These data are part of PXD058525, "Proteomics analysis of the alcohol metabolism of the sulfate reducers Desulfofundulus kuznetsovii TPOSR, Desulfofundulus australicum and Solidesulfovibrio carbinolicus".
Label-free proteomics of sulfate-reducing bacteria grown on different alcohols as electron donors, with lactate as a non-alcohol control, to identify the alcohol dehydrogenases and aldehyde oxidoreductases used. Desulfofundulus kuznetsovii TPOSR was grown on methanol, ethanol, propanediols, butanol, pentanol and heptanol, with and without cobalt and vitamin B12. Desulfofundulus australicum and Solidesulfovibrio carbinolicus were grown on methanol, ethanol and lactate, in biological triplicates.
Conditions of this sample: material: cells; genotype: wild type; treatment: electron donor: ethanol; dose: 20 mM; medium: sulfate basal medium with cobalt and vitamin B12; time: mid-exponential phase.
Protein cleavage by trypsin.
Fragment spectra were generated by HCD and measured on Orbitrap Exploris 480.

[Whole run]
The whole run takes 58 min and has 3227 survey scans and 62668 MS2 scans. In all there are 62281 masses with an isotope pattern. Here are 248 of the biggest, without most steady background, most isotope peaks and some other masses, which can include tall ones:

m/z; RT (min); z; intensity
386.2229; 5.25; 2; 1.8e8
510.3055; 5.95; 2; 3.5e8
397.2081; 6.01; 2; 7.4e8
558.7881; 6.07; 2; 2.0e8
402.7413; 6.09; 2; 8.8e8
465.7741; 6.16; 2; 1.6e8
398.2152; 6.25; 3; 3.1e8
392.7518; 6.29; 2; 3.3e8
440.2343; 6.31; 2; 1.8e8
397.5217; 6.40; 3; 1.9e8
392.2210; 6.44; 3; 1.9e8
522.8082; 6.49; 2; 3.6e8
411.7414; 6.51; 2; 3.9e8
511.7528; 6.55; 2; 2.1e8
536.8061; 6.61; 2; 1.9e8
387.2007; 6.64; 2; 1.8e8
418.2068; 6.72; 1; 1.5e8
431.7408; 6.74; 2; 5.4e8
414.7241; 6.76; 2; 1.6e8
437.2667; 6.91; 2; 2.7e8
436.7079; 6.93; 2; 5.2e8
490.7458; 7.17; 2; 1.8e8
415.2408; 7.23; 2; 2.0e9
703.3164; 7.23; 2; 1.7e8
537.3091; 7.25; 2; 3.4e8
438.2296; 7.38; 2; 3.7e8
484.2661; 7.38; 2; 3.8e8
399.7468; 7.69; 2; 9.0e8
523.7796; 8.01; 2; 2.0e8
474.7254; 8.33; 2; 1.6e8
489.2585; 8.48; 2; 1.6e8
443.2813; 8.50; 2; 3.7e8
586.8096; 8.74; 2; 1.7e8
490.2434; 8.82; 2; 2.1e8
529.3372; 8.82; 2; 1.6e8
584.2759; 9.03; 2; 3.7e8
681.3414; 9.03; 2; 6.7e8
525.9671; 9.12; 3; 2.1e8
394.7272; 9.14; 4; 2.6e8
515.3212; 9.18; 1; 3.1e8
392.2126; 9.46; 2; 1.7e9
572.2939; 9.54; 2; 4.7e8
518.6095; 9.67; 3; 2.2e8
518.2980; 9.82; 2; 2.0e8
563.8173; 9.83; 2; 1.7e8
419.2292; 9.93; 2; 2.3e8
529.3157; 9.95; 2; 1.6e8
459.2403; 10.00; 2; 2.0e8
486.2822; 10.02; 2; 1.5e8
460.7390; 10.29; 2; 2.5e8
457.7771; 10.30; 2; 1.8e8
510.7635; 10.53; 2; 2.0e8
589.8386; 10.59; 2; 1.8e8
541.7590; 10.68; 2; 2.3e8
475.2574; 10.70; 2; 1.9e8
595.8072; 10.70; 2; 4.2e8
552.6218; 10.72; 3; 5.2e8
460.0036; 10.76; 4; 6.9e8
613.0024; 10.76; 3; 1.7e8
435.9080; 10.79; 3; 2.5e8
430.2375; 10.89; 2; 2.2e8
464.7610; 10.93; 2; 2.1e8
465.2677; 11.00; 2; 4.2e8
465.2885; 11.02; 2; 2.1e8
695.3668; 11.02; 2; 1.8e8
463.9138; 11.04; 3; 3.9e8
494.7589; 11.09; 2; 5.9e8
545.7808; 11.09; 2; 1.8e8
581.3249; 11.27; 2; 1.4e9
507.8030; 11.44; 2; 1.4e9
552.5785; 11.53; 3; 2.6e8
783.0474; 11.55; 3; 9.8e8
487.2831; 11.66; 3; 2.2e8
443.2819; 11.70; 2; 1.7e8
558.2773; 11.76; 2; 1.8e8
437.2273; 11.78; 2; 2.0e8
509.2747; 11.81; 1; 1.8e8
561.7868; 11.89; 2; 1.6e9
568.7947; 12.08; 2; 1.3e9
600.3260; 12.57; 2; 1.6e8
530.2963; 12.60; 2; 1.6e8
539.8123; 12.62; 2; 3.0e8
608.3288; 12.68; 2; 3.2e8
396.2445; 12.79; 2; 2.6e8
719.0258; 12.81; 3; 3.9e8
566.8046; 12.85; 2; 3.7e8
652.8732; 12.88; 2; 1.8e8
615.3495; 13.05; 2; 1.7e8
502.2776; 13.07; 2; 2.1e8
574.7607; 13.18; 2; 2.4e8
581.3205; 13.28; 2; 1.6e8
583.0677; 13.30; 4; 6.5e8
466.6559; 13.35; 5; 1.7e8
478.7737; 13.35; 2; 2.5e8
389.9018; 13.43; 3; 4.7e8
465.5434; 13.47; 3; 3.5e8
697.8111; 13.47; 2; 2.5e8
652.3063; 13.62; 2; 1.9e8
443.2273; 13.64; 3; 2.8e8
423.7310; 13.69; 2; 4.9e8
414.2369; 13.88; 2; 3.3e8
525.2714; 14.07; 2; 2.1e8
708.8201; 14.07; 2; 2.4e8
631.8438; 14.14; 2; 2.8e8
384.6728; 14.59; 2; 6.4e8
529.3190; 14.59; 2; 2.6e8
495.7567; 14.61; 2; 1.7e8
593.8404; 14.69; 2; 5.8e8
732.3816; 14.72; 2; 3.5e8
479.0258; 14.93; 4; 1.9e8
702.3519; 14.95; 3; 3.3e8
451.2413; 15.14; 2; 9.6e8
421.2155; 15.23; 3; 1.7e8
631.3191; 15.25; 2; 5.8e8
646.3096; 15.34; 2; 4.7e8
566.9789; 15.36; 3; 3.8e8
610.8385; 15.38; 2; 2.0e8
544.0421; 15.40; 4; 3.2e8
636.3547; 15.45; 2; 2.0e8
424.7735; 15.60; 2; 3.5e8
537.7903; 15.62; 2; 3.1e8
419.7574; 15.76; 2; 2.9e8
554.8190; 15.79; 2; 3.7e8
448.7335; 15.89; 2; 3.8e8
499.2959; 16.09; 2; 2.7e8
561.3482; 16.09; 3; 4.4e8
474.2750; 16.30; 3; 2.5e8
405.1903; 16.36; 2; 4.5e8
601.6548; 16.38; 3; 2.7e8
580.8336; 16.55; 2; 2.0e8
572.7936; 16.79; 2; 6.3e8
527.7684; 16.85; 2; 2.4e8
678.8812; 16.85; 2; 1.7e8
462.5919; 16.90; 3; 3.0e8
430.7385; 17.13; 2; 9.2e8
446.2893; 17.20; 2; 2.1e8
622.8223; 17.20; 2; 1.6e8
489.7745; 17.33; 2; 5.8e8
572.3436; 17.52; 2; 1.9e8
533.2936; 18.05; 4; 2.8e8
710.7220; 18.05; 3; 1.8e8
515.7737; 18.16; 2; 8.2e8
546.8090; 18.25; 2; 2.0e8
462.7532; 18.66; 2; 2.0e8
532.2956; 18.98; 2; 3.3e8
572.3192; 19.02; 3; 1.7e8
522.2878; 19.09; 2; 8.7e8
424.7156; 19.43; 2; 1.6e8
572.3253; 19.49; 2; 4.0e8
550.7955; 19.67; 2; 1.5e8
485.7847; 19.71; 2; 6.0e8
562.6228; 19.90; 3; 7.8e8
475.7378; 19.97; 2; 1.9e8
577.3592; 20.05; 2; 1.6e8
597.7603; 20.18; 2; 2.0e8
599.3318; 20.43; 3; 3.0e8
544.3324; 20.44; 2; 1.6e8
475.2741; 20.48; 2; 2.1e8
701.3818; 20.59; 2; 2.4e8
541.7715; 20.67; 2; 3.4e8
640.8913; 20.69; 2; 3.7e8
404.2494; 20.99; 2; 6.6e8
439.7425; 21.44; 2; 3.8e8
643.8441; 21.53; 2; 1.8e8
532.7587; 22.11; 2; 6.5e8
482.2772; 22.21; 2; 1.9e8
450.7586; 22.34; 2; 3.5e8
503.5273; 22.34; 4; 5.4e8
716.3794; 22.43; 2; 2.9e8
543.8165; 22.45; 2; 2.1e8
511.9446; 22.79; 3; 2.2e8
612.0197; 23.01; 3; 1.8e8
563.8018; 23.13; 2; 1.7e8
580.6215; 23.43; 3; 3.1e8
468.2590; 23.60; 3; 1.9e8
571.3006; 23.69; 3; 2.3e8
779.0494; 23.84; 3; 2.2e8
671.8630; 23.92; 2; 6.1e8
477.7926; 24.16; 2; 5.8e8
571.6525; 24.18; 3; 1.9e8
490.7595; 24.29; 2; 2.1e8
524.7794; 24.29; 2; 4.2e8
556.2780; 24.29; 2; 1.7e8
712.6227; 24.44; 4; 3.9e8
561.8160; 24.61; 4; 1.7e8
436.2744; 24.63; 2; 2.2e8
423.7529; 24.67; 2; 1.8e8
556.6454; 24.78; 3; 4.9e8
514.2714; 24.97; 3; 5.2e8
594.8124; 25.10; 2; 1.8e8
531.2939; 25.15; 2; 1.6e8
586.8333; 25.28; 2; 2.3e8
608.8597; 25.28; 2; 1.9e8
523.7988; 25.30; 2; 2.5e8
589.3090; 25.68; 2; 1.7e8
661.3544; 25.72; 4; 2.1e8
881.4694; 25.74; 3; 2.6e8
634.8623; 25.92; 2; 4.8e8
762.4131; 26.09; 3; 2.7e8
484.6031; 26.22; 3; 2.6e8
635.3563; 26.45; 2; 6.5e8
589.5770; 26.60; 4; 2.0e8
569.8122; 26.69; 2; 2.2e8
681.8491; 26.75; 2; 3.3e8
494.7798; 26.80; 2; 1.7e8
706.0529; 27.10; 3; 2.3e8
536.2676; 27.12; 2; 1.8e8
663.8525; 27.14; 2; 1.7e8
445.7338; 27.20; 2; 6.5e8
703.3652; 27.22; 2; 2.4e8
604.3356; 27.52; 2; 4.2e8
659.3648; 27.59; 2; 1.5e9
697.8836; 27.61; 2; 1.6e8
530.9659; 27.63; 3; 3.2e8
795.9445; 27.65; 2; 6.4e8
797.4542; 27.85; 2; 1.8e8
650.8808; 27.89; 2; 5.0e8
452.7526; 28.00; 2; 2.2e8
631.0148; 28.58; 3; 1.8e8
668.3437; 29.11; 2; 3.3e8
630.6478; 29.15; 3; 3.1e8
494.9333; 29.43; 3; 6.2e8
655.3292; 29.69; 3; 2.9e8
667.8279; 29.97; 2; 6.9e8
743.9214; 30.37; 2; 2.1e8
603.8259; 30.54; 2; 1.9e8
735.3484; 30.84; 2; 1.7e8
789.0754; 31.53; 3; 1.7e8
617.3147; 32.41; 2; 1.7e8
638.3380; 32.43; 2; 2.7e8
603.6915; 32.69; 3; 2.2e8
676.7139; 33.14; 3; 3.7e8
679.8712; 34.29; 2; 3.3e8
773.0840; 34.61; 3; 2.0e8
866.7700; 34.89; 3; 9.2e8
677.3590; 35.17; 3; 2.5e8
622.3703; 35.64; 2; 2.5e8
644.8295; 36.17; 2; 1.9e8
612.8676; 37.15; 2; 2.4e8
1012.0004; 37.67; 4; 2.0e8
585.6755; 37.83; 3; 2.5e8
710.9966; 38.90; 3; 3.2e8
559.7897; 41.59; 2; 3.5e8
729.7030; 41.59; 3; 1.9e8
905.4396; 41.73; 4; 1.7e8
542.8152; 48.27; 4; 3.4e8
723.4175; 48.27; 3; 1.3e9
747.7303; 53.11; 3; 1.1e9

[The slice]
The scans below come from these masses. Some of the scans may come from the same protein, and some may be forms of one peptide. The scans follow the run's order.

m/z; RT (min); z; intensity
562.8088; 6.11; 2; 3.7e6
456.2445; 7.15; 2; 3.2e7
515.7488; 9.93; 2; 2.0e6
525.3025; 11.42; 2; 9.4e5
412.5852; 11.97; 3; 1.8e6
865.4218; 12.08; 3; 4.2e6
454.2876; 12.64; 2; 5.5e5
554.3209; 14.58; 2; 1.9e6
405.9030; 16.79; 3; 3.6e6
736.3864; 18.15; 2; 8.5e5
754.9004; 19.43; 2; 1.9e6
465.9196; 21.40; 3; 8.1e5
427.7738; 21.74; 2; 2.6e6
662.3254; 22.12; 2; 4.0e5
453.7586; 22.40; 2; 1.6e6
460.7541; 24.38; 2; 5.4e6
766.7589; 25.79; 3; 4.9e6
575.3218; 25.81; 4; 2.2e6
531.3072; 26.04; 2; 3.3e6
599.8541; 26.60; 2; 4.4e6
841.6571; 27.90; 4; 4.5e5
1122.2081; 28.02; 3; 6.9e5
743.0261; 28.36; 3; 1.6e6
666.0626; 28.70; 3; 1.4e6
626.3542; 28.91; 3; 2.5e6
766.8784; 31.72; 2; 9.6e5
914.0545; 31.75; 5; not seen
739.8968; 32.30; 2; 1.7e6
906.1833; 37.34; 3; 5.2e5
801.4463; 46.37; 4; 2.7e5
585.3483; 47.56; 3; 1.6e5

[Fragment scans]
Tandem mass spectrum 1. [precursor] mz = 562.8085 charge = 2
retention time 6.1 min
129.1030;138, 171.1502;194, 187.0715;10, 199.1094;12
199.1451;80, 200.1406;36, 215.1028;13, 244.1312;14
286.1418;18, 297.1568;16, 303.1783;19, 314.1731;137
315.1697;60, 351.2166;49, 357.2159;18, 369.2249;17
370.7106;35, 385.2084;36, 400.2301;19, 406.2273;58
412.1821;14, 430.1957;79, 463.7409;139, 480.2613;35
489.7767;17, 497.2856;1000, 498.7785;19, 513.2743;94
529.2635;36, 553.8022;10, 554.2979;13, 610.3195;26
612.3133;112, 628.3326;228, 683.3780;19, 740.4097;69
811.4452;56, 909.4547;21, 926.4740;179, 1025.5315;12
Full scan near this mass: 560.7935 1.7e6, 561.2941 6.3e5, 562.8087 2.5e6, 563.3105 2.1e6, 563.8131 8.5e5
Best match: VVDAKDPPRQ
Probability correct: 0.99
Competing matches: none found
Identified fragments: y4+ = 497.2856, b6+ = 628.3326, a2+ = 171.1502, y8+ = 926.4740, y8++ = 463.7409, b3+ = 314.1731, y5+ = 612.3133, y9++ = 513.2743, b2+ = 199.1451, int. DAKD = 430.1957, y6+ = 740.4097, int. DAK = 315.1697, y7++ = 406.2273, y7+ = 811.4452, int. PPR = 351.2166, b4+ = 385.2084, int. AK = 200.1406, y6++ = 370.7106, y4-NH3+ = 480.2613, b6-H2O+ = 610.3195, y8-NH3+ = 909.4547, y2+ = 303.1783, y3+ = 400.2301, a4+ = 357.2159, int. VDA = 286.1418, b9++ = 489.7767, int. KD = 244.1312, parent-NH3++ = 554.2979, int. VD = 215.1028, int. DA = 187.0715, parent-H2O++ = 553.8022

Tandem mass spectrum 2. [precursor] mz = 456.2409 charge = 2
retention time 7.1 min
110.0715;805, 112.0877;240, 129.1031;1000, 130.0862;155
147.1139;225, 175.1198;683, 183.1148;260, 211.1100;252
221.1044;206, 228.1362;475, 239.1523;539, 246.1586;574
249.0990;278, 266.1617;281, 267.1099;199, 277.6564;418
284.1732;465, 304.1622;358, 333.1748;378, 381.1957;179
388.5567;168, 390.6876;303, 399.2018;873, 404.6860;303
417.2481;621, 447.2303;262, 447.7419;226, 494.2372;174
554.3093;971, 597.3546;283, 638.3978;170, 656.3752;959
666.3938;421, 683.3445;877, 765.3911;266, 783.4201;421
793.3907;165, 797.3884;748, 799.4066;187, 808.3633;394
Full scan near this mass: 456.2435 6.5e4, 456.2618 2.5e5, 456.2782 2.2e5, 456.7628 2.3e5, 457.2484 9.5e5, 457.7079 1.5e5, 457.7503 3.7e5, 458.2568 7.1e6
Best match: unknown

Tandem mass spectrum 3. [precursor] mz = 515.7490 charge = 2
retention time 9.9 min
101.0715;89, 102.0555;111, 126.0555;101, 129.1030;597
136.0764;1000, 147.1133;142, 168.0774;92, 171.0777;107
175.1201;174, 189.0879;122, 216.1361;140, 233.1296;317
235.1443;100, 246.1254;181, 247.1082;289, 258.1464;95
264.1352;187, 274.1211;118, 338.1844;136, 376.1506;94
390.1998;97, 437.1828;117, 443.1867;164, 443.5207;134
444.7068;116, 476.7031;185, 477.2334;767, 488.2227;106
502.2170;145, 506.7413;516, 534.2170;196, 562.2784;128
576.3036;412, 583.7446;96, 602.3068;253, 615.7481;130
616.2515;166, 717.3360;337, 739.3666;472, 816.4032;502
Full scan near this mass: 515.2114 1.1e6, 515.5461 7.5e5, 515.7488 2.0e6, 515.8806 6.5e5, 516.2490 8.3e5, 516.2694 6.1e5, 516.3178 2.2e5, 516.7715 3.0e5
Best match: QYYVSNEK
Probability correct: 0.99
Competing matches: none found
Identified fragments: imm(Y) = 136.0764, y4+ = 477.2334, y1-H2O+ = 129.1030, parent-H2O++ = 506.7413, y6+ = 739.3666, y5+ = 576.3036, a2+ = 264.1352, y1+ = 147.1133, b2-H2O+ = 274.1211, b3-H2O+ = 437.1828, imm(E) = 102.0555, y3+ = 390.1998, y2-H2O+ = 258.1464, a1+ = 101.0715

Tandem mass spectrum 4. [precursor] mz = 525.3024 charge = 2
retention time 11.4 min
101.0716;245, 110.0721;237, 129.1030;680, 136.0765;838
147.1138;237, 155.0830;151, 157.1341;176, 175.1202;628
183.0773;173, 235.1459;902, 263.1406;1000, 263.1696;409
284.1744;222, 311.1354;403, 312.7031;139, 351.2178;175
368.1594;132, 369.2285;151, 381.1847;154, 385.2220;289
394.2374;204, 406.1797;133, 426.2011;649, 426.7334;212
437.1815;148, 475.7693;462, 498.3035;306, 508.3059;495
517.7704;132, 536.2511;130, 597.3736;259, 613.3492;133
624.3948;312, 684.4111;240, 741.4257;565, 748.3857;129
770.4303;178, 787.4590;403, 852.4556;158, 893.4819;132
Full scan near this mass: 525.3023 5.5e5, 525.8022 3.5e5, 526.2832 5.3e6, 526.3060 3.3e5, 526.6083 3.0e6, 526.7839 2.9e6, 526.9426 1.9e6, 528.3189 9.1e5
Best match: VYYVPPRR
Probability correct: 0.80
Competing matches: something unlisted (prob. 0.20)
Identified fragments: b2+ = 263.1406, a2+ = 235.1459, imm(Y) = 136.0765, b3+ = 426.2011, y1+ = 175.1202, y4-NH3+ = 508.3059, y7++ = 475.7693, y4++ = 263.1696, y6+ = 787.4590, y5+ = 624.3948, y6++ = 394.2374, y6-NH3+ = 770.4303, int. PPR = 351.2178, y5++ = 312.7031

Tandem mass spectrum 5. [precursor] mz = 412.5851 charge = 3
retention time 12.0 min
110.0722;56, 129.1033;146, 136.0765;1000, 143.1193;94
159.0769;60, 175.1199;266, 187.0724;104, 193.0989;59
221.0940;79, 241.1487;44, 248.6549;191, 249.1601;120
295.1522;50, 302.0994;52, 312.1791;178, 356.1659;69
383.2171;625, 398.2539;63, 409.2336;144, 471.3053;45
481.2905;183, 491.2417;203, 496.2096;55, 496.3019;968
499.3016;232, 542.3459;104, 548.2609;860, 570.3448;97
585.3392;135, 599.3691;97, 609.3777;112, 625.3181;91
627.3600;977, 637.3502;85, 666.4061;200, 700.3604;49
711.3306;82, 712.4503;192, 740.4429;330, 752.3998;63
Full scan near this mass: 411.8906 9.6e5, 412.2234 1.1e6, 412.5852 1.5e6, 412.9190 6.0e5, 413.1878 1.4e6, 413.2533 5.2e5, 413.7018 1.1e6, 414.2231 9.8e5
Best match: RLAGTAGILAHR
Probability correct: 0.99
Competing matches: none found
Identified fragments: b7+ = 627.3600, y4+ = 496.3019, y3+ = 383.2171, b8+ = 740.4429, y1+ = 175.1199, b5+ = 499.3016, y6+ = 666.4061, a8+ = 712.4503, y4++ = 248.6549, b5-H2O+ = 481.2905, y2+ = 312.1791, a6+ = 542.3459, b6+ = 570.3448, a7+ = 599.3691, b4+ = 398.2539, int. GT = 159.0769, imm(H) = 110.0722, y2-NH3+ = 295.1522, a5+ = 471.3053, b5-H2O++ = 241.1487

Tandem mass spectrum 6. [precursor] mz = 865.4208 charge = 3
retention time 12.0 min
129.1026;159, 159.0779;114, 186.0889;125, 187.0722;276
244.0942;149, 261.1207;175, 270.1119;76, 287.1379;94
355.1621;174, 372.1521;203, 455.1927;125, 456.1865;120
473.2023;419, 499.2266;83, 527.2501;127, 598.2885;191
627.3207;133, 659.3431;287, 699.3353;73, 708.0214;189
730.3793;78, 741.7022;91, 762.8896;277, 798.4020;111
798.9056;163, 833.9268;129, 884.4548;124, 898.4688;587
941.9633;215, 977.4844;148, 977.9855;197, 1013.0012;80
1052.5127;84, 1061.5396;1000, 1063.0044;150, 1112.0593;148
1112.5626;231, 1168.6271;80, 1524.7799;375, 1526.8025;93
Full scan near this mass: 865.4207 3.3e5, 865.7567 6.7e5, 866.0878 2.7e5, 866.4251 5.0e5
Best match: DAGQTPAADTAAPSGDAAKPAAPGTDAAK
Probability correct: 0.99
Competing matches: none found
Identified fragments: y24++ = 1061.5396, y10+ = 898.4688, b5+ = 473.2023, y17+ = 1524.7799, y7+ = 659.3431, y17++ = 762.8896, b2+ = 187.0722, y25++ isotope = 1112.5626, y21++ = 941.9633, b4+ = 372.1521, y22++ isotope = 977.9855, int. PAAD = 355.1621, y18++ isotope = 798.9056, y1-H2O+ = 129.1026, b3+ = 244.0942, y25++ = 1112.0593, y22++ = 977.4844, y19++ = 833.9268, int. PAADTA = 527.2501, int. GQ = 186.0889, b5-H2O+ = 455.1927, y20++ = 884.4548, a2+ = 159.0779, y18++ = 798.4020, int. GQT = 287.1379, y24-H2O++ = 1052.5127, y23++ = 1013.0012, y13+ = 1168.6271, y8+ = 730.3793

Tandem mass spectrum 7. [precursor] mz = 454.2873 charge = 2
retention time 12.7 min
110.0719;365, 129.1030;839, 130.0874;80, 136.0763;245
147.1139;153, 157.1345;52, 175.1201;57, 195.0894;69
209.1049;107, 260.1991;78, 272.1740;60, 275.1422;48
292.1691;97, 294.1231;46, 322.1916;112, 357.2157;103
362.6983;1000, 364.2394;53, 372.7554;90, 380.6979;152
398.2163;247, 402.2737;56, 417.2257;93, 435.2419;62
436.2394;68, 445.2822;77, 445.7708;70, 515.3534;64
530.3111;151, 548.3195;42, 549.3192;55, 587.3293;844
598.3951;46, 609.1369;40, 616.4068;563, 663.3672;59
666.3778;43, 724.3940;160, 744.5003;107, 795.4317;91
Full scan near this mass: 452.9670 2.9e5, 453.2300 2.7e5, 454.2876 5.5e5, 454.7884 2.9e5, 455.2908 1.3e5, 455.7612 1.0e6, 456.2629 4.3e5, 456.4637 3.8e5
Best match: YKTLAALK
Probability correct: 0.99
Competing matches: none found
Identified fragments: y1-H2O+ = 129.1030, y6+ = 616.4068, imm(Y) = 136.0763, y1+ = 147.1139, y7+ = 744.5003, int. TLAA = 357.2157, b2+ = 292.1691, y7++ = 372.7554, y1-NH3+ = 130.0874, y2+ = 260.1991, parent-H2O++ = 445.2822, parent-NH3++ = 445.7708, y5+ = 515.3534, y4+ = 402.2737, y7-NH3++ = 364.2394, b2-NH3+ = 275.1422, y6-H2O+ = 598.3951

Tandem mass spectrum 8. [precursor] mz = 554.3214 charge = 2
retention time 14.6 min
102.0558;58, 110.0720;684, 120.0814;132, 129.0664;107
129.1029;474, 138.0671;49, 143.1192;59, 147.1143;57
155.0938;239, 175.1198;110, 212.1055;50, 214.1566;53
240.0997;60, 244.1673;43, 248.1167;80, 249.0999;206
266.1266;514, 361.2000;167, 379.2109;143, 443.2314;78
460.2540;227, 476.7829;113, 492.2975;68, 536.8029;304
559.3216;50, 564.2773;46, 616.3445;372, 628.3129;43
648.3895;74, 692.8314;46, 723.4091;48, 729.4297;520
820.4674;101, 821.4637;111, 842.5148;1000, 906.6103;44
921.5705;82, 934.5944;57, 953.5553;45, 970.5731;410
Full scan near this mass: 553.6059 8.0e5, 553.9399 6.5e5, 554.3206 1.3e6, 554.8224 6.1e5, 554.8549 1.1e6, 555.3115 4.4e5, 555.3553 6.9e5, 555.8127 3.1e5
Best match: GHALLDIVNR
Probability correct: 0.50
Competing matches: GAHLLDIVNR (prob. 0.30); HGALLDIVNR (prob. 0.05)
The peaks leave doubt about the order of one residue pair.
Identified fragments for the first candidate: y7+ = 842.5148, imm(H) = 110.0720, y6+ = 729.4297, b3+ = 266.1266, y5+ = 616.3445, b4-H2O+ = 361.2000, b4+ = 379.2109, y1+ = 175.1198, b3-H2O+ = 248.1167, b5+ = 492.2975

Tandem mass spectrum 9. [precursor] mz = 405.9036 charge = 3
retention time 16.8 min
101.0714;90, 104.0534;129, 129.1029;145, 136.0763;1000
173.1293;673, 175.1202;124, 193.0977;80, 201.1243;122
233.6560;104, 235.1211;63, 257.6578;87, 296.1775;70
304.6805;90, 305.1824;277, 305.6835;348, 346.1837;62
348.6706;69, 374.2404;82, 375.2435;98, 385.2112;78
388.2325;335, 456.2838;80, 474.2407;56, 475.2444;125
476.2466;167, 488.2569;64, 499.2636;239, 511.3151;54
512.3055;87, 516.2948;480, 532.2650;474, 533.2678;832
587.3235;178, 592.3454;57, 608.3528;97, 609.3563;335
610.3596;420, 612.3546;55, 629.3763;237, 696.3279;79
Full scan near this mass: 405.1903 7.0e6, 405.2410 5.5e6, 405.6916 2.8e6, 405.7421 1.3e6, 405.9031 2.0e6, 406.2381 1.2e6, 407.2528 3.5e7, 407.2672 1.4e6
Best match: VKDIMLQNVR
Probability correct: 0.99
Competing matches: none found
Identified fragments: y4+ = 516.2948, y3+ = 388.2325, y4-NH3+ = 499.2636, y5+ = 629.3763, b5+ = 587.3235, imm(M) = 104.0534, y1+ = 175.1202, parent++ = 608.3528, imm(Q) = 101.0714, b4+ = 456.2838, int. KDIM = 488.2569, y5-NH3+ = 612.3546

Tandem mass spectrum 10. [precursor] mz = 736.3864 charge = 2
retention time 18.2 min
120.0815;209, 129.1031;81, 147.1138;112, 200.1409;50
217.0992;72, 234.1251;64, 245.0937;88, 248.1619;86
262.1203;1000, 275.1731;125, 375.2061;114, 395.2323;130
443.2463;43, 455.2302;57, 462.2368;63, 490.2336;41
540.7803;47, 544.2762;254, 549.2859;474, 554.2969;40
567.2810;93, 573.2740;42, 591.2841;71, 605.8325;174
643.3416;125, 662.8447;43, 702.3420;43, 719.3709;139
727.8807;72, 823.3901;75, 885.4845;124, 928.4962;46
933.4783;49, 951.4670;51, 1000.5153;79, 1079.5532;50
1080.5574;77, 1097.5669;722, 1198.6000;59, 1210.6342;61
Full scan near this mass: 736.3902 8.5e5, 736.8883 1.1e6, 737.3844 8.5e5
Best match: FNLPDNKVGPDGAK
Probability correct: 0.99
Competing matches: none found
Identified fragments: b2+ = 262.1203, y11+ = 1097.5669, y11++ = 549.2859, y6+ = 544.2762, imm(F) = 120.0815, y12++ = 605.8325, y7+ = 643.3416, y3+ = 275.1731, y9+ = 885.4845, b3+ = 375.2061, y1+ = 147.1138, b2-NH3+ = 245.0937, y1-H2O+ = 129.1031, y10+ = 1000.5153, a2+ = 234.1251, b4-NH3+ = 455.2302, y2-H2O+ = 200.1409, y11-H2O+ = 1079.5532, b8+ = 928.4962, y9++ = 443.2463, y13++ = 662.8447, int. PDNKV = 554.2969

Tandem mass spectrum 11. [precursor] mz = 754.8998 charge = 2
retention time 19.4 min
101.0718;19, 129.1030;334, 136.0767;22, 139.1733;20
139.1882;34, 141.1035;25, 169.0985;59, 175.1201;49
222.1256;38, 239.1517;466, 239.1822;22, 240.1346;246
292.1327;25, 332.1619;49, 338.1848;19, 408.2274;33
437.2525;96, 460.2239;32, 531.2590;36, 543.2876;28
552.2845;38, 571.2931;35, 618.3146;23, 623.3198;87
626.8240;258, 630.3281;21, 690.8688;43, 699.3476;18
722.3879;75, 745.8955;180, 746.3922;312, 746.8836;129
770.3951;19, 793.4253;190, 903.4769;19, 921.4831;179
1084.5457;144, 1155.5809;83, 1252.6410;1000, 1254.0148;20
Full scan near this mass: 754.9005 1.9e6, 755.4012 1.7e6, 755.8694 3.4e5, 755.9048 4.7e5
Best match: QKPAYQAVADVYR
Probability correct: 0.99
Competing matches: none found
Identified fragments: y11+ = 1252.6410, b2-H2O+ = 239.1517, parent-NH3++ = 746.3922, y11++ = 626.8240, b2-NH3+ = 240.1346, y7+ = 793.4253, parent-H2O++ = 745.8955, y8+ = 921.4831, y9+ = 1084.5457, y3+ = 437.2525, y5+ = 623.3198, y10+ = 1155.5809, y6+ = 722.3879, int. PA = 169.0985, y1+ = 175.1201, int. PAY = 332.1619, y12++ = 690.8688, y4+ = 552.2845, int. PAYQA = 531.2590, b5-NH3+ = 571.2931, b4-NH3+ = 408.2274, int. PAYQ = 460.2239, int. PA-CO = 141.1035, int. YQ = 292.1327, y11-NH3++ = 618.3146, imm(Y) = 136.0767, int. PAYQAV = 630.3281, a1+ = 101.0718, y2+ = 338.1848, b7-NH3+ = 770.3951, y8-H2O+ = 903.4769, b6-NH3+ = 699.3476

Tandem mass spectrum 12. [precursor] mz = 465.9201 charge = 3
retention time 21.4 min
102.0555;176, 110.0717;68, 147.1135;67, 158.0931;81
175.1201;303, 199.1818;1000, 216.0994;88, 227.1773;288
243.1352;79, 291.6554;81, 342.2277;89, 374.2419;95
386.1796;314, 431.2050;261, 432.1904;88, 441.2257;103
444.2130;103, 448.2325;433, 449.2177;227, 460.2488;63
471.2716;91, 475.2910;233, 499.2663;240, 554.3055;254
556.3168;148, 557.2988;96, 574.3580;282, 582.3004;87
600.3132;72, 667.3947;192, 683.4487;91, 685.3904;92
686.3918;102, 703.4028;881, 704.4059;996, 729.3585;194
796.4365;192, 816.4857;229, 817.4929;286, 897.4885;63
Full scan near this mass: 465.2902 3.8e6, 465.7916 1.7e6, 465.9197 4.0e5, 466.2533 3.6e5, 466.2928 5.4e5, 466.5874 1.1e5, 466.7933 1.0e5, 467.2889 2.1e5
Best match: RDNLTELLRHE
Probability correct: 0.99
Competing matches: none found
Identified fragments: b3+ = 386.1796, y4+ = 554.3055, b4+ = 499.2663, b6+ = 729.3585, y5+ = 667.3947, y6+ = 796.4365, imm(E) = 102.0555, b9++ = 556.3168, y3+ = 441.2257, int. DNLT = 444.2130, a4+ = 471.2716, b5-H2O+ = 582.3004, b5-H2O++ = 291.6554, b5+ = 600.3132, imm(H) = 110.0717, parent-NH3+++ = 460.2488, y7+ = 897.4885
Probably co-isolated: LLEVTNIK (2+, m/z 465.29): y1+ = 147.1135, b2+ = 227.1773, y3+ = 374.2419, y4+ = 475.2910, y5+ = 574.3580, y6+ = 703.4028, y7+ = 816.4857

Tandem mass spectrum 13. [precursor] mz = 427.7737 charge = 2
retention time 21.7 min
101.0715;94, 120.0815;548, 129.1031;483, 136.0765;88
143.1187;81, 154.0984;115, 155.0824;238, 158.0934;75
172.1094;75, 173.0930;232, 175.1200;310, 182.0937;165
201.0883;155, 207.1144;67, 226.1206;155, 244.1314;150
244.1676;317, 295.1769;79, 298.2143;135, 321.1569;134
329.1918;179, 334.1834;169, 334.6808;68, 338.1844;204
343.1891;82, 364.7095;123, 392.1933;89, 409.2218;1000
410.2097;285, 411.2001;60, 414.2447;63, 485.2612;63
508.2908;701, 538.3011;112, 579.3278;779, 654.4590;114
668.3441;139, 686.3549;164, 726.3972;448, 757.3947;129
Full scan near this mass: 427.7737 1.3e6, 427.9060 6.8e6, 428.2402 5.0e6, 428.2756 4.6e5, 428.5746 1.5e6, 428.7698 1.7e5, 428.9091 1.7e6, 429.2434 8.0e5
Best match: AEALLIPK
Probability correct: 0.90
Competing matches: none found
Identified fragments: y1-H2O+ = 129.1031, y2+ = 244.1676, a2+ = 173.0930, b2+ = 201.0883, a3+ = 244.1314, y6+ = 654.4590
Probably co-isolated: QALDKFAVAYR (3+, m/z 427.91): y1+ = 175.1200, y2+ = 338.1844, y3+ = 409.2218, y4+ = 508.2908, y5+ = 579.3278, y6+ = 726.3972

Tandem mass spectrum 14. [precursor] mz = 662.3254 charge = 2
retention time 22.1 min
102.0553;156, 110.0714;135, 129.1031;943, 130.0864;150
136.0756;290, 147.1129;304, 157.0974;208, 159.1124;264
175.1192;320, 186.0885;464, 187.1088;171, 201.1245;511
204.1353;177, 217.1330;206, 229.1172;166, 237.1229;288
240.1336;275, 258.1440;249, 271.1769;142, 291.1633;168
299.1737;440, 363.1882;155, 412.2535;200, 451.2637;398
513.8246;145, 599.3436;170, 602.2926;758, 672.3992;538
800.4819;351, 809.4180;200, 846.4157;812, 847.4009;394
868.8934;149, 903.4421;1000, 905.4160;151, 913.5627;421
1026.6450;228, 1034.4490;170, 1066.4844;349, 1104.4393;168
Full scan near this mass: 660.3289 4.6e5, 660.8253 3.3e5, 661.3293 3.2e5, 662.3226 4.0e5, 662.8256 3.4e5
Best match: GVTYGPFPENSR
Probability correct: 0.99
Competing matches: none found
Identified fragments: y8+ = 903.4421, a2+ = 129.1031, y7+ = 846.4157, y5+ = 602.2926, int. VT = 201.1245, y9+ = 1066.4844, y1+ = 175.1192, imm(Y) = 136.0756, b3-H2O+ = 240.1336, b3+ = 258.1440, b2+ = 157.0974, imm(E) = 102.0553

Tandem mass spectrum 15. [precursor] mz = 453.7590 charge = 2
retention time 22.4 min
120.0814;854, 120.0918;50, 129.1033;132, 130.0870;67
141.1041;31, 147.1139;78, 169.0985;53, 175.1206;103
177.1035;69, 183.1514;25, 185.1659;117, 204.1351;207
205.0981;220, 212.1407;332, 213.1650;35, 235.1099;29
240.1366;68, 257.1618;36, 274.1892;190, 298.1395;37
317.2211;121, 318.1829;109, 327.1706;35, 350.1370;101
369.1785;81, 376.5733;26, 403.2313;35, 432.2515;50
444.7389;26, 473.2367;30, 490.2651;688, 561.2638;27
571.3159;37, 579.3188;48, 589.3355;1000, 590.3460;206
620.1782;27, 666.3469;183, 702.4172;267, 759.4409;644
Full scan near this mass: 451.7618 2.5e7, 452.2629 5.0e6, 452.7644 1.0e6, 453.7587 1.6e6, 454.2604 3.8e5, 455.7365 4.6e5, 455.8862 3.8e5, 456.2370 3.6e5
Best match: FGIVSEVR
Probability correct: 0.99
Competing matches: none found
Identified fragments: y5+ = 589.3355, imm(F) = 120.0814, y4+ = 490.2651, y7+ = 759.4409, y6+ = 702.4172, b2+ = 205.0981, y2+ = 274.1892, b3+ = 318.1829, y1+ = 175.1206, a2+ = 177.1035, y5-H2O+ = 571.3159, y2-NH3+ = 257.1618, y3+ = 403.2313, y4-NH3+ = 473.2367

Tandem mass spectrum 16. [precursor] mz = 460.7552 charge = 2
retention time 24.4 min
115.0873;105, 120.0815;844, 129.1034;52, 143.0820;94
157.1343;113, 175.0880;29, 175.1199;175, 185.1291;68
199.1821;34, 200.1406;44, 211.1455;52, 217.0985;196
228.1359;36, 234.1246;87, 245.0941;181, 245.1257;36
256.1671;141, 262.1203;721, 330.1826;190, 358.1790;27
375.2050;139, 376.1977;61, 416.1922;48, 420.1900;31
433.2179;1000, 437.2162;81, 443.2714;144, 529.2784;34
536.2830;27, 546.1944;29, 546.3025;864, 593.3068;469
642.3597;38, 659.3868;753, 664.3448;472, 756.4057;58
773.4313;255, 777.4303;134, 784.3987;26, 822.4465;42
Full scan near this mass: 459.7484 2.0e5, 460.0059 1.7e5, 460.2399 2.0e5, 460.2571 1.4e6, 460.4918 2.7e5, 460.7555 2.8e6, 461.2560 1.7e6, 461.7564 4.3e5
Best match: FNLLGNSR
Probability correct: 0.99
Competing matches: none found
Identified fragments: y4+ = 433.2179, y5+ = 546.3025, imm(F) = 120.0815, y6+ = 659.3868, b2+ = 262.1203, y7+ = 773.4313, b2-NH3+ = 245.0941, y1+ = 175.1199, b3+ = 375.2050, a2+ = 234.1246, y3+ = 376.1977, y7-NH3+ = 756.4057, y4-NH3+ = 416.1922, int. NL-CO = 200.1406, y6-NH3+ = 642.3597, int. NL = 228.1359, y2-NH3+ = 245.1257, y5-NH3+ = 529.2784, b3-NH3+ = 358.1790

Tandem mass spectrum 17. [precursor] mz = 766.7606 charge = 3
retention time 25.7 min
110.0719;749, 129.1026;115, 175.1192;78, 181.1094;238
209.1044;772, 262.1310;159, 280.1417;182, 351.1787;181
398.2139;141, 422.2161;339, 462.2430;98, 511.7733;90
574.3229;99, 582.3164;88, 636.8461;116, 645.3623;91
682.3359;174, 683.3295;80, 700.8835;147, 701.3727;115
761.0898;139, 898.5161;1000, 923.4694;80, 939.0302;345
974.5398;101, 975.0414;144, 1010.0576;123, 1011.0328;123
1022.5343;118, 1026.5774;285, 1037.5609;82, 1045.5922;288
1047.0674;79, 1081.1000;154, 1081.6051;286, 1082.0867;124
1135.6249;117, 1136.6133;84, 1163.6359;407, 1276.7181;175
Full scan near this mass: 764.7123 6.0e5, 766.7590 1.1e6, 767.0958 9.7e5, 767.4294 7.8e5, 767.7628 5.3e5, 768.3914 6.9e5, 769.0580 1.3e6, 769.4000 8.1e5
Best match: HAAAAPYIQVIHQPNLGLSAAR
Probability correct: 0.99
Competing matches: none found
Identified fragments: y9+ = 898.5161, b2+ = 209.1044, imm(H) = 110.0719, y11+ = 1163.6359, y17++ = 939.0302, b5+ = 422.2161, y20++ = 1045.5922, y21++ isotope = 1081.6051, y10+ = 1026.5774, a2+ = 181.1094, b3+ = 280.1417, b4+ = 351.1787, y12+ = 1276.7181, b7+ = 682.3359, b3-H2O+ = 262.1310, y21++ = 1081.1000, b13++ = 700.8835, y18++ isotope = 975.0414, b8++ = 398.2139, parent-NH3+++ = 761.0898, y19++ = 1010.0576, b10+ = 1022.5343, b11+ = 1135.6249, b12++ = 636.8461, y18++ = 974.5398, y6+ = 574.3229, b9++ = 462.2430, b10++ = 511.7733, y11++ = 582.3164, b9+ = 923.4694, y1+ = 175.1192

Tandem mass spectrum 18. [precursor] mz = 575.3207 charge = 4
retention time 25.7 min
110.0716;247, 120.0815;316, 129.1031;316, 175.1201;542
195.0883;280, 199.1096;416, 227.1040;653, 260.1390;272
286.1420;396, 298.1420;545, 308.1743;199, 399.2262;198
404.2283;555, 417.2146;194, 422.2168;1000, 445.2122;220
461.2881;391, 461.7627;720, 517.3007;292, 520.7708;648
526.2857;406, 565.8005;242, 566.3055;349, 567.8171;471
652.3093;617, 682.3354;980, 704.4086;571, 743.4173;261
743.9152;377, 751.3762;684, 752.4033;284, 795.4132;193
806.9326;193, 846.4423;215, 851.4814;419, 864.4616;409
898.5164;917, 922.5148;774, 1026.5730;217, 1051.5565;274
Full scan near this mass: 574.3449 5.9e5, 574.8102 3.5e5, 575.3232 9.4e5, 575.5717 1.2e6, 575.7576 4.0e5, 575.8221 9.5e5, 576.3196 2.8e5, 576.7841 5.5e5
Same neutral mass as scan 17, in a different charge state and at about the same time. Recurring here: that scan's b5+, b7+, y1+, y9+ and y10+.
Best match: HAAAAPYIQVIHQPNLGLSAAR
Probability correct: 0.90
Competing matches: none found
Identified fragments: b5+ = 422.2168, b7+ = 682.3354, y9+ = 898.5164, y4+ = 404.2283, y1+ = 175.1201, y14-NH3++ = 743.9152, b6++ = 260.1390, y14-H2O++ = 743.4173, imm(H) = 110.0716, y10+ = 1026.5730, b8+ = 795.4132

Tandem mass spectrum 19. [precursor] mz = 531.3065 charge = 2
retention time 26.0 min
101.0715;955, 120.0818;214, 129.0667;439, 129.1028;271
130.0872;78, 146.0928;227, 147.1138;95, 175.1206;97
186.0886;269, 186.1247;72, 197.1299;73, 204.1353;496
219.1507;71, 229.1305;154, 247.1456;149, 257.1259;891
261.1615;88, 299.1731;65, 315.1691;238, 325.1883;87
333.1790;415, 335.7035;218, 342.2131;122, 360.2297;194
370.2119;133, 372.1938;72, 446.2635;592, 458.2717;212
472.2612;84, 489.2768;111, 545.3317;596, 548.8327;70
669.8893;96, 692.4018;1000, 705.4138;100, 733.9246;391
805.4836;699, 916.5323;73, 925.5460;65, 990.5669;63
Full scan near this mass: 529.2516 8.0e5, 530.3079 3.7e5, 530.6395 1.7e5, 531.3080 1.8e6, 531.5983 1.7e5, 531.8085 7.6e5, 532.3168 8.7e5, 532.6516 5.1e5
Best match: AGQLFVIEGK
Probability correct: 0.99
Competing matches: none found
Identified fragments: y6+ = 692.4018, a2+ = 101.0715, b3+ = 257.1259, y7+ = 805.4836, y5+ = 545.3317, y4+ = 446.2635, y2+ = 204.1353, b2+ = 129.0667, y3+ = 333.1790, y1-H2O+ = 129.1028, int. GQ = 186.0886, y3-H2O+ = 315.1691, imm(F) = 120.0818, y8-H2O++ = 458.2717, int. LFV = 360.2297, a3+ = 229.1305, int. FV = 247.1456, b4+ = 370.2119, a4+ = 342.2131, int. FVIE = 489.2768, y1+ = 147.1138, int. LF = 261.1615, y1-NH3+ = 130.0872, y2-H2O+ = 186.1247, int. FV-CO = 219.1507, int. GQL = 299.1731, y9+ = 990.5669

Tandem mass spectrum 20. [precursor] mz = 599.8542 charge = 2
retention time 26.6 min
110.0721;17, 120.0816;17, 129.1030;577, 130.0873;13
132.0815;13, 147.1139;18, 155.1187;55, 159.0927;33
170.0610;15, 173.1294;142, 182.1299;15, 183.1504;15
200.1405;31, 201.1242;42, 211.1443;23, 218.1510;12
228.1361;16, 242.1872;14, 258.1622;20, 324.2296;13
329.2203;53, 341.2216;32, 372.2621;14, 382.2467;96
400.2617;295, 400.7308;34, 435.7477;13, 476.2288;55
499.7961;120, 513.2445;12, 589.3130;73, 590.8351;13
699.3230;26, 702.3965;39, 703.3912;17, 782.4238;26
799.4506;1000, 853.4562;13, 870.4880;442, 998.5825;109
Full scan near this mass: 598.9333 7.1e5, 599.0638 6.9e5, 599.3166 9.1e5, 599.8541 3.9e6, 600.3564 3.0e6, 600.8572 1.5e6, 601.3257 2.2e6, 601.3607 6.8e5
Best match: KSLAPWLVER
Probability correct: 0.90
Competing matches: none found
Identified fragments: y6+ = 799.4506, y7+ = 870.4880, b4+ = 400.2617, int. SL-CO = 173.1294, b4-H2O+ = 382.2467, b3+ = 329.2203, int. SL = 201.1242, y5+ = 702.3965, imm(W) = 159.0927, y6-NH3+ = 782.4238, a4+ = 372.2621, y7++ = 435.7477, y7-NH3+ = 853.4562

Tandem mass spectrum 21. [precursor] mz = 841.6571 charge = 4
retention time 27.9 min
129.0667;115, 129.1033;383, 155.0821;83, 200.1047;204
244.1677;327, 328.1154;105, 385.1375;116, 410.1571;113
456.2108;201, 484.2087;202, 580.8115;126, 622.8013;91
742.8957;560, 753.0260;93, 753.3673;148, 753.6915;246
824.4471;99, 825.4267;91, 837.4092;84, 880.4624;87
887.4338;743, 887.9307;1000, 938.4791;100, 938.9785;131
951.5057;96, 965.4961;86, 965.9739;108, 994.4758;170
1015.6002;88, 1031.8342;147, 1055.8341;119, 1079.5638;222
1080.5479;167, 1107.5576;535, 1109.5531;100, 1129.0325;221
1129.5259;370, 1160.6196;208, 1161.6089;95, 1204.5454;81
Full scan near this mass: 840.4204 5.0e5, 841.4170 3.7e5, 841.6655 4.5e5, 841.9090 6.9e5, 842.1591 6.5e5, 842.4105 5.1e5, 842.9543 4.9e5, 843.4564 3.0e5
Best match: AGAAGGDRPGPSIPDDGVPGDLFHSESYAPSAAPK
Probability correct: 0.90
Competing matches: none found
Identified fragments: y17++ isotope = 887.9307, y17++ = 887.4338, b13+ = 1107.5576, y1-H2O+ = 129.1033, b24++ isotope = 1129.5259, y2+ = 244.1677, a13+ = 1079.5638, b24++ = 1129.0325, b3+ = 200.1047, int. PDDGV = 484.2087, b12+ = 994.4758, b9+ = 753.3673, y31+++ = 1031.8342, int. PDDG = 385.1375, b2+ = 129.0667, int. PDD = 328.1154, b24+++ = 753.0260, y12++ = 622.8013, parent-NH3++++ = 837.4092

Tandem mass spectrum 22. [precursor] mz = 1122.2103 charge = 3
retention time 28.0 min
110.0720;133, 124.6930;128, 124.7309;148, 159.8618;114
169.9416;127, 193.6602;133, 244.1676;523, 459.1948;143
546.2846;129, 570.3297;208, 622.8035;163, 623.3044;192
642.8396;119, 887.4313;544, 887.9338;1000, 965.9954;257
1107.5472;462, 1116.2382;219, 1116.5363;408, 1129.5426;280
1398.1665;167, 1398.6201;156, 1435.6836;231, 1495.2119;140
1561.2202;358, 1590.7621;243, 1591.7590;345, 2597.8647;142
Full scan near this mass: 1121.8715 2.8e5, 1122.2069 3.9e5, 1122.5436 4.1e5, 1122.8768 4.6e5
Best match: AGAAGGDRPGPSIPDDGVPGDLFHSESYAPSAAPK via the M+1 peak
Probability correct: 0.60
Competing matches: something unlisted (prob. 0.40)
Identified fragments: y17++ isotope = 887.9338, y17++ = 887.4313, y2+ = 244.1676, b18+ isotope = 1591.7590, b18+ = 1590.7621, y6+ = 570.3297, y12++ isotope = 623.3044, y12++ = 622.8035, imm(H) = 110.0720

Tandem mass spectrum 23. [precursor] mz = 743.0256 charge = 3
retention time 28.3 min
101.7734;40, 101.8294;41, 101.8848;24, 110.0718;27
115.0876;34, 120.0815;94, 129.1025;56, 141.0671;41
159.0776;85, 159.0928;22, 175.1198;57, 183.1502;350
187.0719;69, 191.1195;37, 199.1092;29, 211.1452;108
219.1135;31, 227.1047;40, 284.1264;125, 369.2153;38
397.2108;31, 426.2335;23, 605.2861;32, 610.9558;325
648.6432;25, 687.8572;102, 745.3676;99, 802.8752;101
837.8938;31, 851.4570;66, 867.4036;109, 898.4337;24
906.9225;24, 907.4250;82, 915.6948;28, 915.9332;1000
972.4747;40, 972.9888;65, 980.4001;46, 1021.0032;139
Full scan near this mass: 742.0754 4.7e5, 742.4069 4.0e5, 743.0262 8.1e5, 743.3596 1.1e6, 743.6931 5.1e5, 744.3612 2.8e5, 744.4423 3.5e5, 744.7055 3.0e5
Best match: GEPLPEDDTVAHDFELMRR
Probability correct: 0.99
Competing matches: none found
Identified fragments: y15++ = 915.9332, int. PL-CO = 183.1502, y17++ = 1021.0032, b3+ = 284.1264, y14++ = 867.4036, int. PL = 211.1452, y11++ = 687.8572, y13++ = 802.8752, y12++ = 745.3676, imm(F) = 120.0815, a2+ = 159.0776, y15-NH3++ = 907.4250, b2+ = 187.0719, y6+ = 851.4570, y1+ = 175.1198, int. EP = 227.1047, y16++ = 972.4747, a4+ = 369.2153, b4+ = 397.2108, int. EP-CO = 199.1092, imm(H) = 110.0718, y15-H2O++ = 906.9225, y6++ = 426.2335

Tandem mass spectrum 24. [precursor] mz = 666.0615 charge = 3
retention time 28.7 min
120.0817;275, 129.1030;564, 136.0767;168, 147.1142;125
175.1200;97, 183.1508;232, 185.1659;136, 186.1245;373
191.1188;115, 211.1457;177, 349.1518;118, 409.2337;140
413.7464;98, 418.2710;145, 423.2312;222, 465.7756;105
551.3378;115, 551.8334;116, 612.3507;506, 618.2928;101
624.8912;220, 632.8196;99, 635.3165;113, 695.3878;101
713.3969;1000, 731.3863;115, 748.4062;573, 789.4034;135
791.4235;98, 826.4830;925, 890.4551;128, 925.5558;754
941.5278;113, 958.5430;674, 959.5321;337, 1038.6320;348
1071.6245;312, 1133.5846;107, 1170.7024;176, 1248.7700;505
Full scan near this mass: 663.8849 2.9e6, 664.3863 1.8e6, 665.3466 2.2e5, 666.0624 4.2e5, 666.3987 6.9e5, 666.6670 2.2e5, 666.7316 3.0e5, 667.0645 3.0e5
Best match: GKTYANIPIIVITGHTGLK
Probability correct: 0.99
Competing matches: none found
Identified fragments: y7+ = 713.3969, y8+ = 826.4830, y9+ = 925.5558, b9+ = 958.5430, b7+ = 748.4062, y1-H2O+ = 129.1030, y6+ = 612.3507, y12+ = 1248.7700, b2+ = 186.1245, y10+ = 1038.6320, b10+ = 1071.6245, int. IP-CO = 183.1508, b8++ = 423.2312, y12++ = 624.8912, int. IP = 211.1457, b11+ = 1170.7024, imm(Y) = 136.0767, y4+ = 418.2710, y1+ = 147.1142, int. YAN = 349.1518, b7-NH3+ = 731.3863, b6+ = 635.3165, b9-NH3+ = 941.5278, b6-NH3+ = 618.2928, y7-H2O+ = 695.3878, y8++ = 413.7464

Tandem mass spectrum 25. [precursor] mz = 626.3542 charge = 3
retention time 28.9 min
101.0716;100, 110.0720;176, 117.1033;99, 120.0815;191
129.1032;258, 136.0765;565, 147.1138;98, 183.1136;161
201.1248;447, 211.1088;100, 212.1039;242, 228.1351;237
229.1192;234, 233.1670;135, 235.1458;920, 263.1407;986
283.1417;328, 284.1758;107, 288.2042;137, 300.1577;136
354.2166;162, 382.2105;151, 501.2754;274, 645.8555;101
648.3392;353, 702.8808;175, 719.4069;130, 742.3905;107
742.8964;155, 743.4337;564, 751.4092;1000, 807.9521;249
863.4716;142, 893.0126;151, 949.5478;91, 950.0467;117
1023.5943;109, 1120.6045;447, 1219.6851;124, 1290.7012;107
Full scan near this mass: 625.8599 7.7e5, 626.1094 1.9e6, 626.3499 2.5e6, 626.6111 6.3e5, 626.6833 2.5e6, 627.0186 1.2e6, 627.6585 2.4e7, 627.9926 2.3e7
Best match: YVIPNAVGSLSKPFEQK
Probability correct: 0.90
Competing matches: none found
Identified fragments: y14++ = 751.4092, b2+ = 263.1407, a2+ = 235.1458, imm(Y) = 136.0765, int. SL = 201.1248, y10+ = 1120.6045, y5+ = 648.3392, int. PNA = 283.1417, y14+++ = 501.2754, y1-H2O+ = 129.1032, y15++ = 807.9521, int. PN = 212.1039, int. AVG = 228.1351, imm(F) = 120.0815, y13++ = 702.8808, int. SL-H2O = 183.1136, y14-NH3++ = 742.8964, int. PNAV = 382.2105, y7+ = 863.4716, y11+ = 1219.6851, y12+ = 1290.7012, y12++ = 645.8555, imm(Q) = 101.0716, y1+ = 147.1138

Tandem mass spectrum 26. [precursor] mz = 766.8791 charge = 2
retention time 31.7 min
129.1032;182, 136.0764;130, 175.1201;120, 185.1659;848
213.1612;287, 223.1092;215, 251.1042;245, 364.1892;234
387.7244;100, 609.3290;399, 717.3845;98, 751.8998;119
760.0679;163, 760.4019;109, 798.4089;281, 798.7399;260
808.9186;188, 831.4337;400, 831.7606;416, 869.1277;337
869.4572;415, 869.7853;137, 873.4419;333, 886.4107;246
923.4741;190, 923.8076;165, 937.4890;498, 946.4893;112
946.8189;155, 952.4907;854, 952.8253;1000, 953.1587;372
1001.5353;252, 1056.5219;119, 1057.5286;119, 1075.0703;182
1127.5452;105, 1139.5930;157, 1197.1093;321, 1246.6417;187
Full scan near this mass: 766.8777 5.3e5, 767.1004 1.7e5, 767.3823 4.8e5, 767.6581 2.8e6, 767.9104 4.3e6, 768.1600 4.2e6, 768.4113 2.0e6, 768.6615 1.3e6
Best match: EYLAGIGGFDATYR
Probability correct: 0.90
Competing matches: none found
Identified fragments: y8+ = 886.4107, imm(Y) = 136.0764, y1+ = 175.1201, y10+ isotope = 1057.5286, y10+ = 1056.5219, y11+ = 1127.5452

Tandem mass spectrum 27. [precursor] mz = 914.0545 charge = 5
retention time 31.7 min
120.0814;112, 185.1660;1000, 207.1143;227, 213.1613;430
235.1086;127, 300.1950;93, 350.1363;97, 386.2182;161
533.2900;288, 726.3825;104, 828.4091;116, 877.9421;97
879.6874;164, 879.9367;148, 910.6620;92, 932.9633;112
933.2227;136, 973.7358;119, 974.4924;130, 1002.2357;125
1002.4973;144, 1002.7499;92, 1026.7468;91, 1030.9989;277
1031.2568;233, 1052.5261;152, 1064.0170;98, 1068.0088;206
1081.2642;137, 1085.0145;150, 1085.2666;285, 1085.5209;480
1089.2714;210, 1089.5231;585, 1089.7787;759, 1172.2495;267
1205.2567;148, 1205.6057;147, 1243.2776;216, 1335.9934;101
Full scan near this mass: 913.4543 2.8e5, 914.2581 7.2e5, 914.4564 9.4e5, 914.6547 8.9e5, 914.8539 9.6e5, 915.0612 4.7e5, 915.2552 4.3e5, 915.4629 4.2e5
Best match: unidentified

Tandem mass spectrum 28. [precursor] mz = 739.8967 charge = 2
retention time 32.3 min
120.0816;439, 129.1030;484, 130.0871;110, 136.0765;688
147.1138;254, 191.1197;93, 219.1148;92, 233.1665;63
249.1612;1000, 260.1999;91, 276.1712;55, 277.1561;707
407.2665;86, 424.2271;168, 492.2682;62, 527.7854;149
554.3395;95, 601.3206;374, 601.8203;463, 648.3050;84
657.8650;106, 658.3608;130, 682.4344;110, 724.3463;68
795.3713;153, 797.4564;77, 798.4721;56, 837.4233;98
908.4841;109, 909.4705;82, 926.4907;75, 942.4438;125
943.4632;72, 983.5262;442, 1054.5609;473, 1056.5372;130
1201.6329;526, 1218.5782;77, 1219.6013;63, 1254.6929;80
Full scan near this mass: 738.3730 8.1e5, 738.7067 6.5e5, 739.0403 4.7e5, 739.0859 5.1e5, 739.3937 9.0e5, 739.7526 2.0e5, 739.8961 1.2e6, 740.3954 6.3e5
Best match: YLFAGEDKFFIK via the M+1 peak
Probability correct: 0.99
Competing matches: none found
Identified fragments: a2+ = 249.1612, b2+ = 277.1561, imm(Y) = 136.0765, y10+ = 1201.6329, y1-H2O+ = 129.1030, y9+ = 1054.5609, y10++ isotope = 601.8203, y8+ = 983.5262, imm(F) = 120.0816, y10++ = 601.3206, y1+ = 147.1138, b3+ = 424.2271, y9++ = 527.7854, y11++ isotope = 658.3608, y5+ = 682.4344, y1-NH3+ = 130.0871, y7-H2O+ = 908.4841, y11++ = 657.8650, y4+ = 554.3395, int. FA-CO = 191.1197, int. FA = 219.1148, y2+ = 260.1999, y3+ = 407.2665, y7-NH3+ = 909.4705, y6+ = 797.4564, b10+ = 1218.5782, y7+ = 926.4907, y8++ = 492.2682, int. KF = 276.1712

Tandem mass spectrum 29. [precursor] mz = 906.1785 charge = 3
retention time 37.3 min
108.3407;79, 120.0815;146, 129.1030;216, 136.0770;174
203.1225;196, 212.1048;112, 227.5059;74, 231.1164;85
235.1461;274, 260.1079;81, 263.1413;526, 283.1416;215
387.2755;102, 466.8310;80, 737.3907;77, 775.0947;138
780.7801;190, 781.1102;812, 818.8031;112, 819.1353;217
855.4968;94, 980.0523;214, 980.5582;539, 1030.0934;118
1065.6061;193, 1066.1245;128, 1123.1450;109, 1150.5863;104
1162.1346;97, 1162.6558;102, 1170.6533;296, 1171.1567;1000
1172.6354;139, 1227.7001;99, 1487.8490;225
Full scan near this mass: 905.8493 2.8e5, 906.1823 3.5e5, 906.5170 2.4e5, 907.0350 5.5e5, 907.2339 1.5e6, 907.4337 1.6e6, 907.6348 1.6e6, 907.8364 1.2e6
Compared with scan 25, the neutral mass is about 839.47 Da heavier. Shared peaks include that scan's b2+. Moved by the same mass, divided by the ion's charge: that scan's y12++ to 1065.6061 (y19++ here), y14++ to 1171.1567 (y21++ here), y14+++ to 781.1102 (y21+++ here), y15++ to 1227.7001 (y22++ here).
Best match: YVIPNAVGSLSKPFEQ(deam)KELLDLVR
Probability correct: 0.75
Competing matches: something unlisted (prob. 0.25)
Identified fragments: y21++ = 1171.1567, y21+++ = 781.1102, y17++ = 980.5582, b2+ = 263.1413, a2+ = 235.1461, y12+ = 1487.8490, y22+++ isotope = 819.1353, int. PNA = 283.1416, y19++ = 1065.6061, imm(Y) = 136.0770, imm(F) = 120.0815, y18++ = 1030.0934, int. PN = 212.1048, y22+++ = 818.8031, y21-NH3++ = 1162.6558, y3+ = 387.2755, y22++ = 1227.7001, y21-H2O++ = 1162.1346

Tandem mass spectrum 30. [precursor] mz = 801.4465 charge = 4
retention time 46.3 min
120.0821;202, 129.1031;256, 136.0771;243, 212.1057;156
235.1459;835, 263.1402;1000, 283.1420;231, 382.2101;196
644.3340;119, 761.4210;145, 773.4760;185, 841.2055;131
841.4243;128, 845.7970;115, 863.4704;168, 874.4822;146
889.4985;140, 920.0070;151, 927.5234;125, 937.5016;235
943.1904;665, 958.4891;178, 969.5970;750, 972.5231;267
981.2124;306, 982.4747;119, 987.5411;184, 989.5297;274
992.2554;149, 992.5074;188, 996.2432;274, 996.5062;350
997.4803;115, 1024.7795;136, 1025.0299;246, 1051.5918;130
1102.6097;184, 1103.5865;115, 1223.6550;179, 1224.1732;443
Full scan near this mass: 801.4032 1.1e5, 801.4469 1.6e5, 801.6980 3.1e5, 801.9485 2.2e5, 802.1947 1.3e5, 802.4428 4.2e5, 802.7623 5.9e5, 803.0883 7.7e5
Best match: YVIPNAVGSLSKPFEQKELLDLVRETIGS
Probability correct: 0.90
Competing matches: none found
Identified fragments: b2+ = 263.1402, a2+ = 235.1459, y26+++ = 943.1904, y9+ = 989.5297, imm(Y) = 136.0771, int. PNA = 283.1420, imm(F) = 120.0821, int. PNAV = 382.2101, y17++ = 987.5411, y10+ = 1102.6097, y22++ = 1223.6550, int. PN = 212.1057, y8+ = 874.4822, y7+ = 761.4210, y18++ = 1051.5918, y6-H2O+ = 644.3340

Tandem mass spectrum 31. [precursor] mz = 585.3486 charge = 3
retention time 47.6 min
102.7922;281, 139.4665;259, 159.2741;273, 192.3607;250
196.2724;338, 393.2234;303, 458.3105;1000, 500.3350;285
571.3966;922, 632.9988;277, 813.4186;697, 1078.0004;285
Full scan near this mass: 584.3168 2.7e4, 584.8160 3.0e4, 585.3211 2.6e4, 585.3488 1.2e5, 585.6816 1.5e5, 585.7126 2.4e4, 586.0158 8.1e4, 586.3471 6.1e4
Best match: GLERDELLASVIGLLR
Probability correct: 0.60
Competing matches: something unlisted (prob. 0.40)
Identified fragments: y4+ = 458.3105, y5+ = 571.3966, b7+ = 813.4186

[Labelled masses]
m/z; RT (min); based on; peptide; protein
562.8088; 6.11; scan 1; VVDAKDPPRQ; Zinc finger/thioredoxin putative domain-containing protein (A0A4P6HLJ9)
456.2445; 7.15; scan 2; unknown; -
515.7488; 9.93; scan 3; QYYVSNEK; Zinc finger/thioredoxin putative domain-containing protein (A0A4P6HLJ9)
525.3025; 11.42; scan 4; VYYVPPRR (uncertain); Glycosyl transferase (A0A4P6HMF7), if the peptide is right
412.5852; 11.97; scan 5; RLAGTAGILAHR; Glycosyl transferase (A0A4P6HMF7)
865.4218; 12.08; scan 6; DAGQTPAADTAAPSGDAAKPAAPGTDAAK; Zinc finger/thioredoxin putative domain-containing protein (A0A4P6HLJ9)
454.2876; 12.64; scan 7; YKTLAALK; Glycosyl transferase (A0A4P6HMF7)
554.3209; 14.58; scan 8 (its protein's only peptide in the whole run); GHALLDIVNR (uncertain); Uncharacterized protein (A0A1M6KN11), if the peptide is right (rests on one peptide)
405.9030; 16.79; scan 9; VKDIMLQNVR; Zinc finger/thioredoxin putative domain-containing protein (A0A4P6HLJ9)
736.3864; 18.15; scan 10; FNLPDNKVGPDGAK; Zinc finger/thioredoxin putative domain-containing protein (A0A4P6HLJ9)
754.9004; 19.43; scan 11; QKPAYQAVADVYR; Glycosyl transferase (A0A4P6HMF7)
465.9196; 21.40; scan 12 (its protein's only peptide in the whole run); RDNLTELLRHE; Dinitrogenase iron-molybdenum cofactor biosynthesis domain-containing protein (A0A4P6HHL5) (rests on one peptide)
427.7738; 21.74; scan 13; AEALLIPK; Glycosyl transferase (A0A4P6HMF7)
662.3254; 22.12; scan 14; GVTYGPFPENSR; Glycosyl transferase (A0A4P6HMF7)
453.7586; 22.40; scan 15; FGIVSEVR; Glycosyl transferase (A0A4P6HMF7)
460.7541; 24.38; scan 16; FNLLGNSR; Glycosyl transferase (A0A4P6HMF7)
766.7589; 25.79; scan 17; HAAAAPYIQVIHQPNLGLSAAR; Glycosyl transferase (A0A4P6HMF7)
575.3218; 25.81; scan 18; HAAAAPYIQVIHQPNLGLSAAR; Glycosyl transferase (A0A4P6HMF7)
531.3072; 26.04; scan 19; AGQLFVIEGK; Zinc finger/thioredoxin putative domain-containing protein (A0A4P6HLJ9)
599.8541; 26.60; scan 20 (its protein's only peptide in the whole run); KSLAPWLVER; Glucose inhibited division protein A (A0A1M4W220) (rests on one peptide)
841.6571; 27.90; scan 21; AGAAGGDRPGPSIPDDGVPGDLFHSESYAPSAAPK; Zinc finger/thioredoxin putative domain-containing protein (A0A4P6HLJ9)
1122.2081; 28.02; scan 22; AGAAGGDRPGPSIPDDGVPGDLFHSESYAPSAAPK via the M+1 peak (uncertain); Zinc finger/thioredoxin putative domain-containing protein (A0A4P6HLJ9), if the peptide is right
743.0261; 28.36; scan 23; GEPLPEDDTVAHDFELMRR; Glycosyl transferase (A0A4P6HMF7)
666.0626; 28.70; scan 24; GKTYANIPIIVITGHTGLK; Response regulator (A0A4P6HSL9)
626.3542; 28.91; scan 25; YVIPNAVGSLSKPFEQK; Response regulator (A0A4P6HSL9)
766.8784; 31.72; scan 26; EYLAGIGGFDATYR; Glycosyl transferase (A0A4P6HMF7)
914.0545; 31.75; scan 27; unknown; -
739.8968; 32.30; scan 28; YLFAGEDKFFIK via the M+1 peak; Glycosyl transferase (A0A4P6HMF7)
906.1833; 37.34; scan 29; YVIPNAVGSLSKPFEQ(deam)KELLDLVR (uncertain); Response regulator (A0A4P6HSL9), if the peptide is right
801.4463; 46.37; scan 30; YVIPNAVGSLSKPFEQKELLDLVRETIGS; Response regulator (A0A4P6HSL9)
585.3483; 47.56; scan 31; GLERDELLASVIGLLR (uncertain); Glycosyl transferase (A0A4P6HMF7), if the peptide is right

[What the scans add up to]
- Scans 1, 3, 6, 9, 10, 19 and 21: 7 peptides of Zinc finger/thioredoxin putative domain-containing protein (C3Y92_10140, A0A4P6HLJ9, Solidesulfovibrio carbinolicus). These scans cover residues 12-25, 67-101, 178-206, 227-254 and 347-356 of its 356 residues. Scan 22 may belong here too.
- Scans 5, 7, 11, 13, 14, 15, 16, 17, 18, 23, 26 and 28: 11 peptides of Glycosyl transferase (C3Y92_14520, A0A4P6HMF7, Solidesulfovibrio carbinolicus). These scans cover residues 23-65, 277-284, 286-298, 359-380, 468-481, 529-536, 541-548, 668-675 and 706-717 of its 908 residues. Scans 4 and 31 may belong here too.
- Scans 24, 25 and 30: 3 peptides of Response regulator (C3Y92_14610, A0A4P6HSL9, Solidesulfovibrio carbinolicus). These scans cover residues 71-118 of its 118 residues. Scan 29 may belong here too.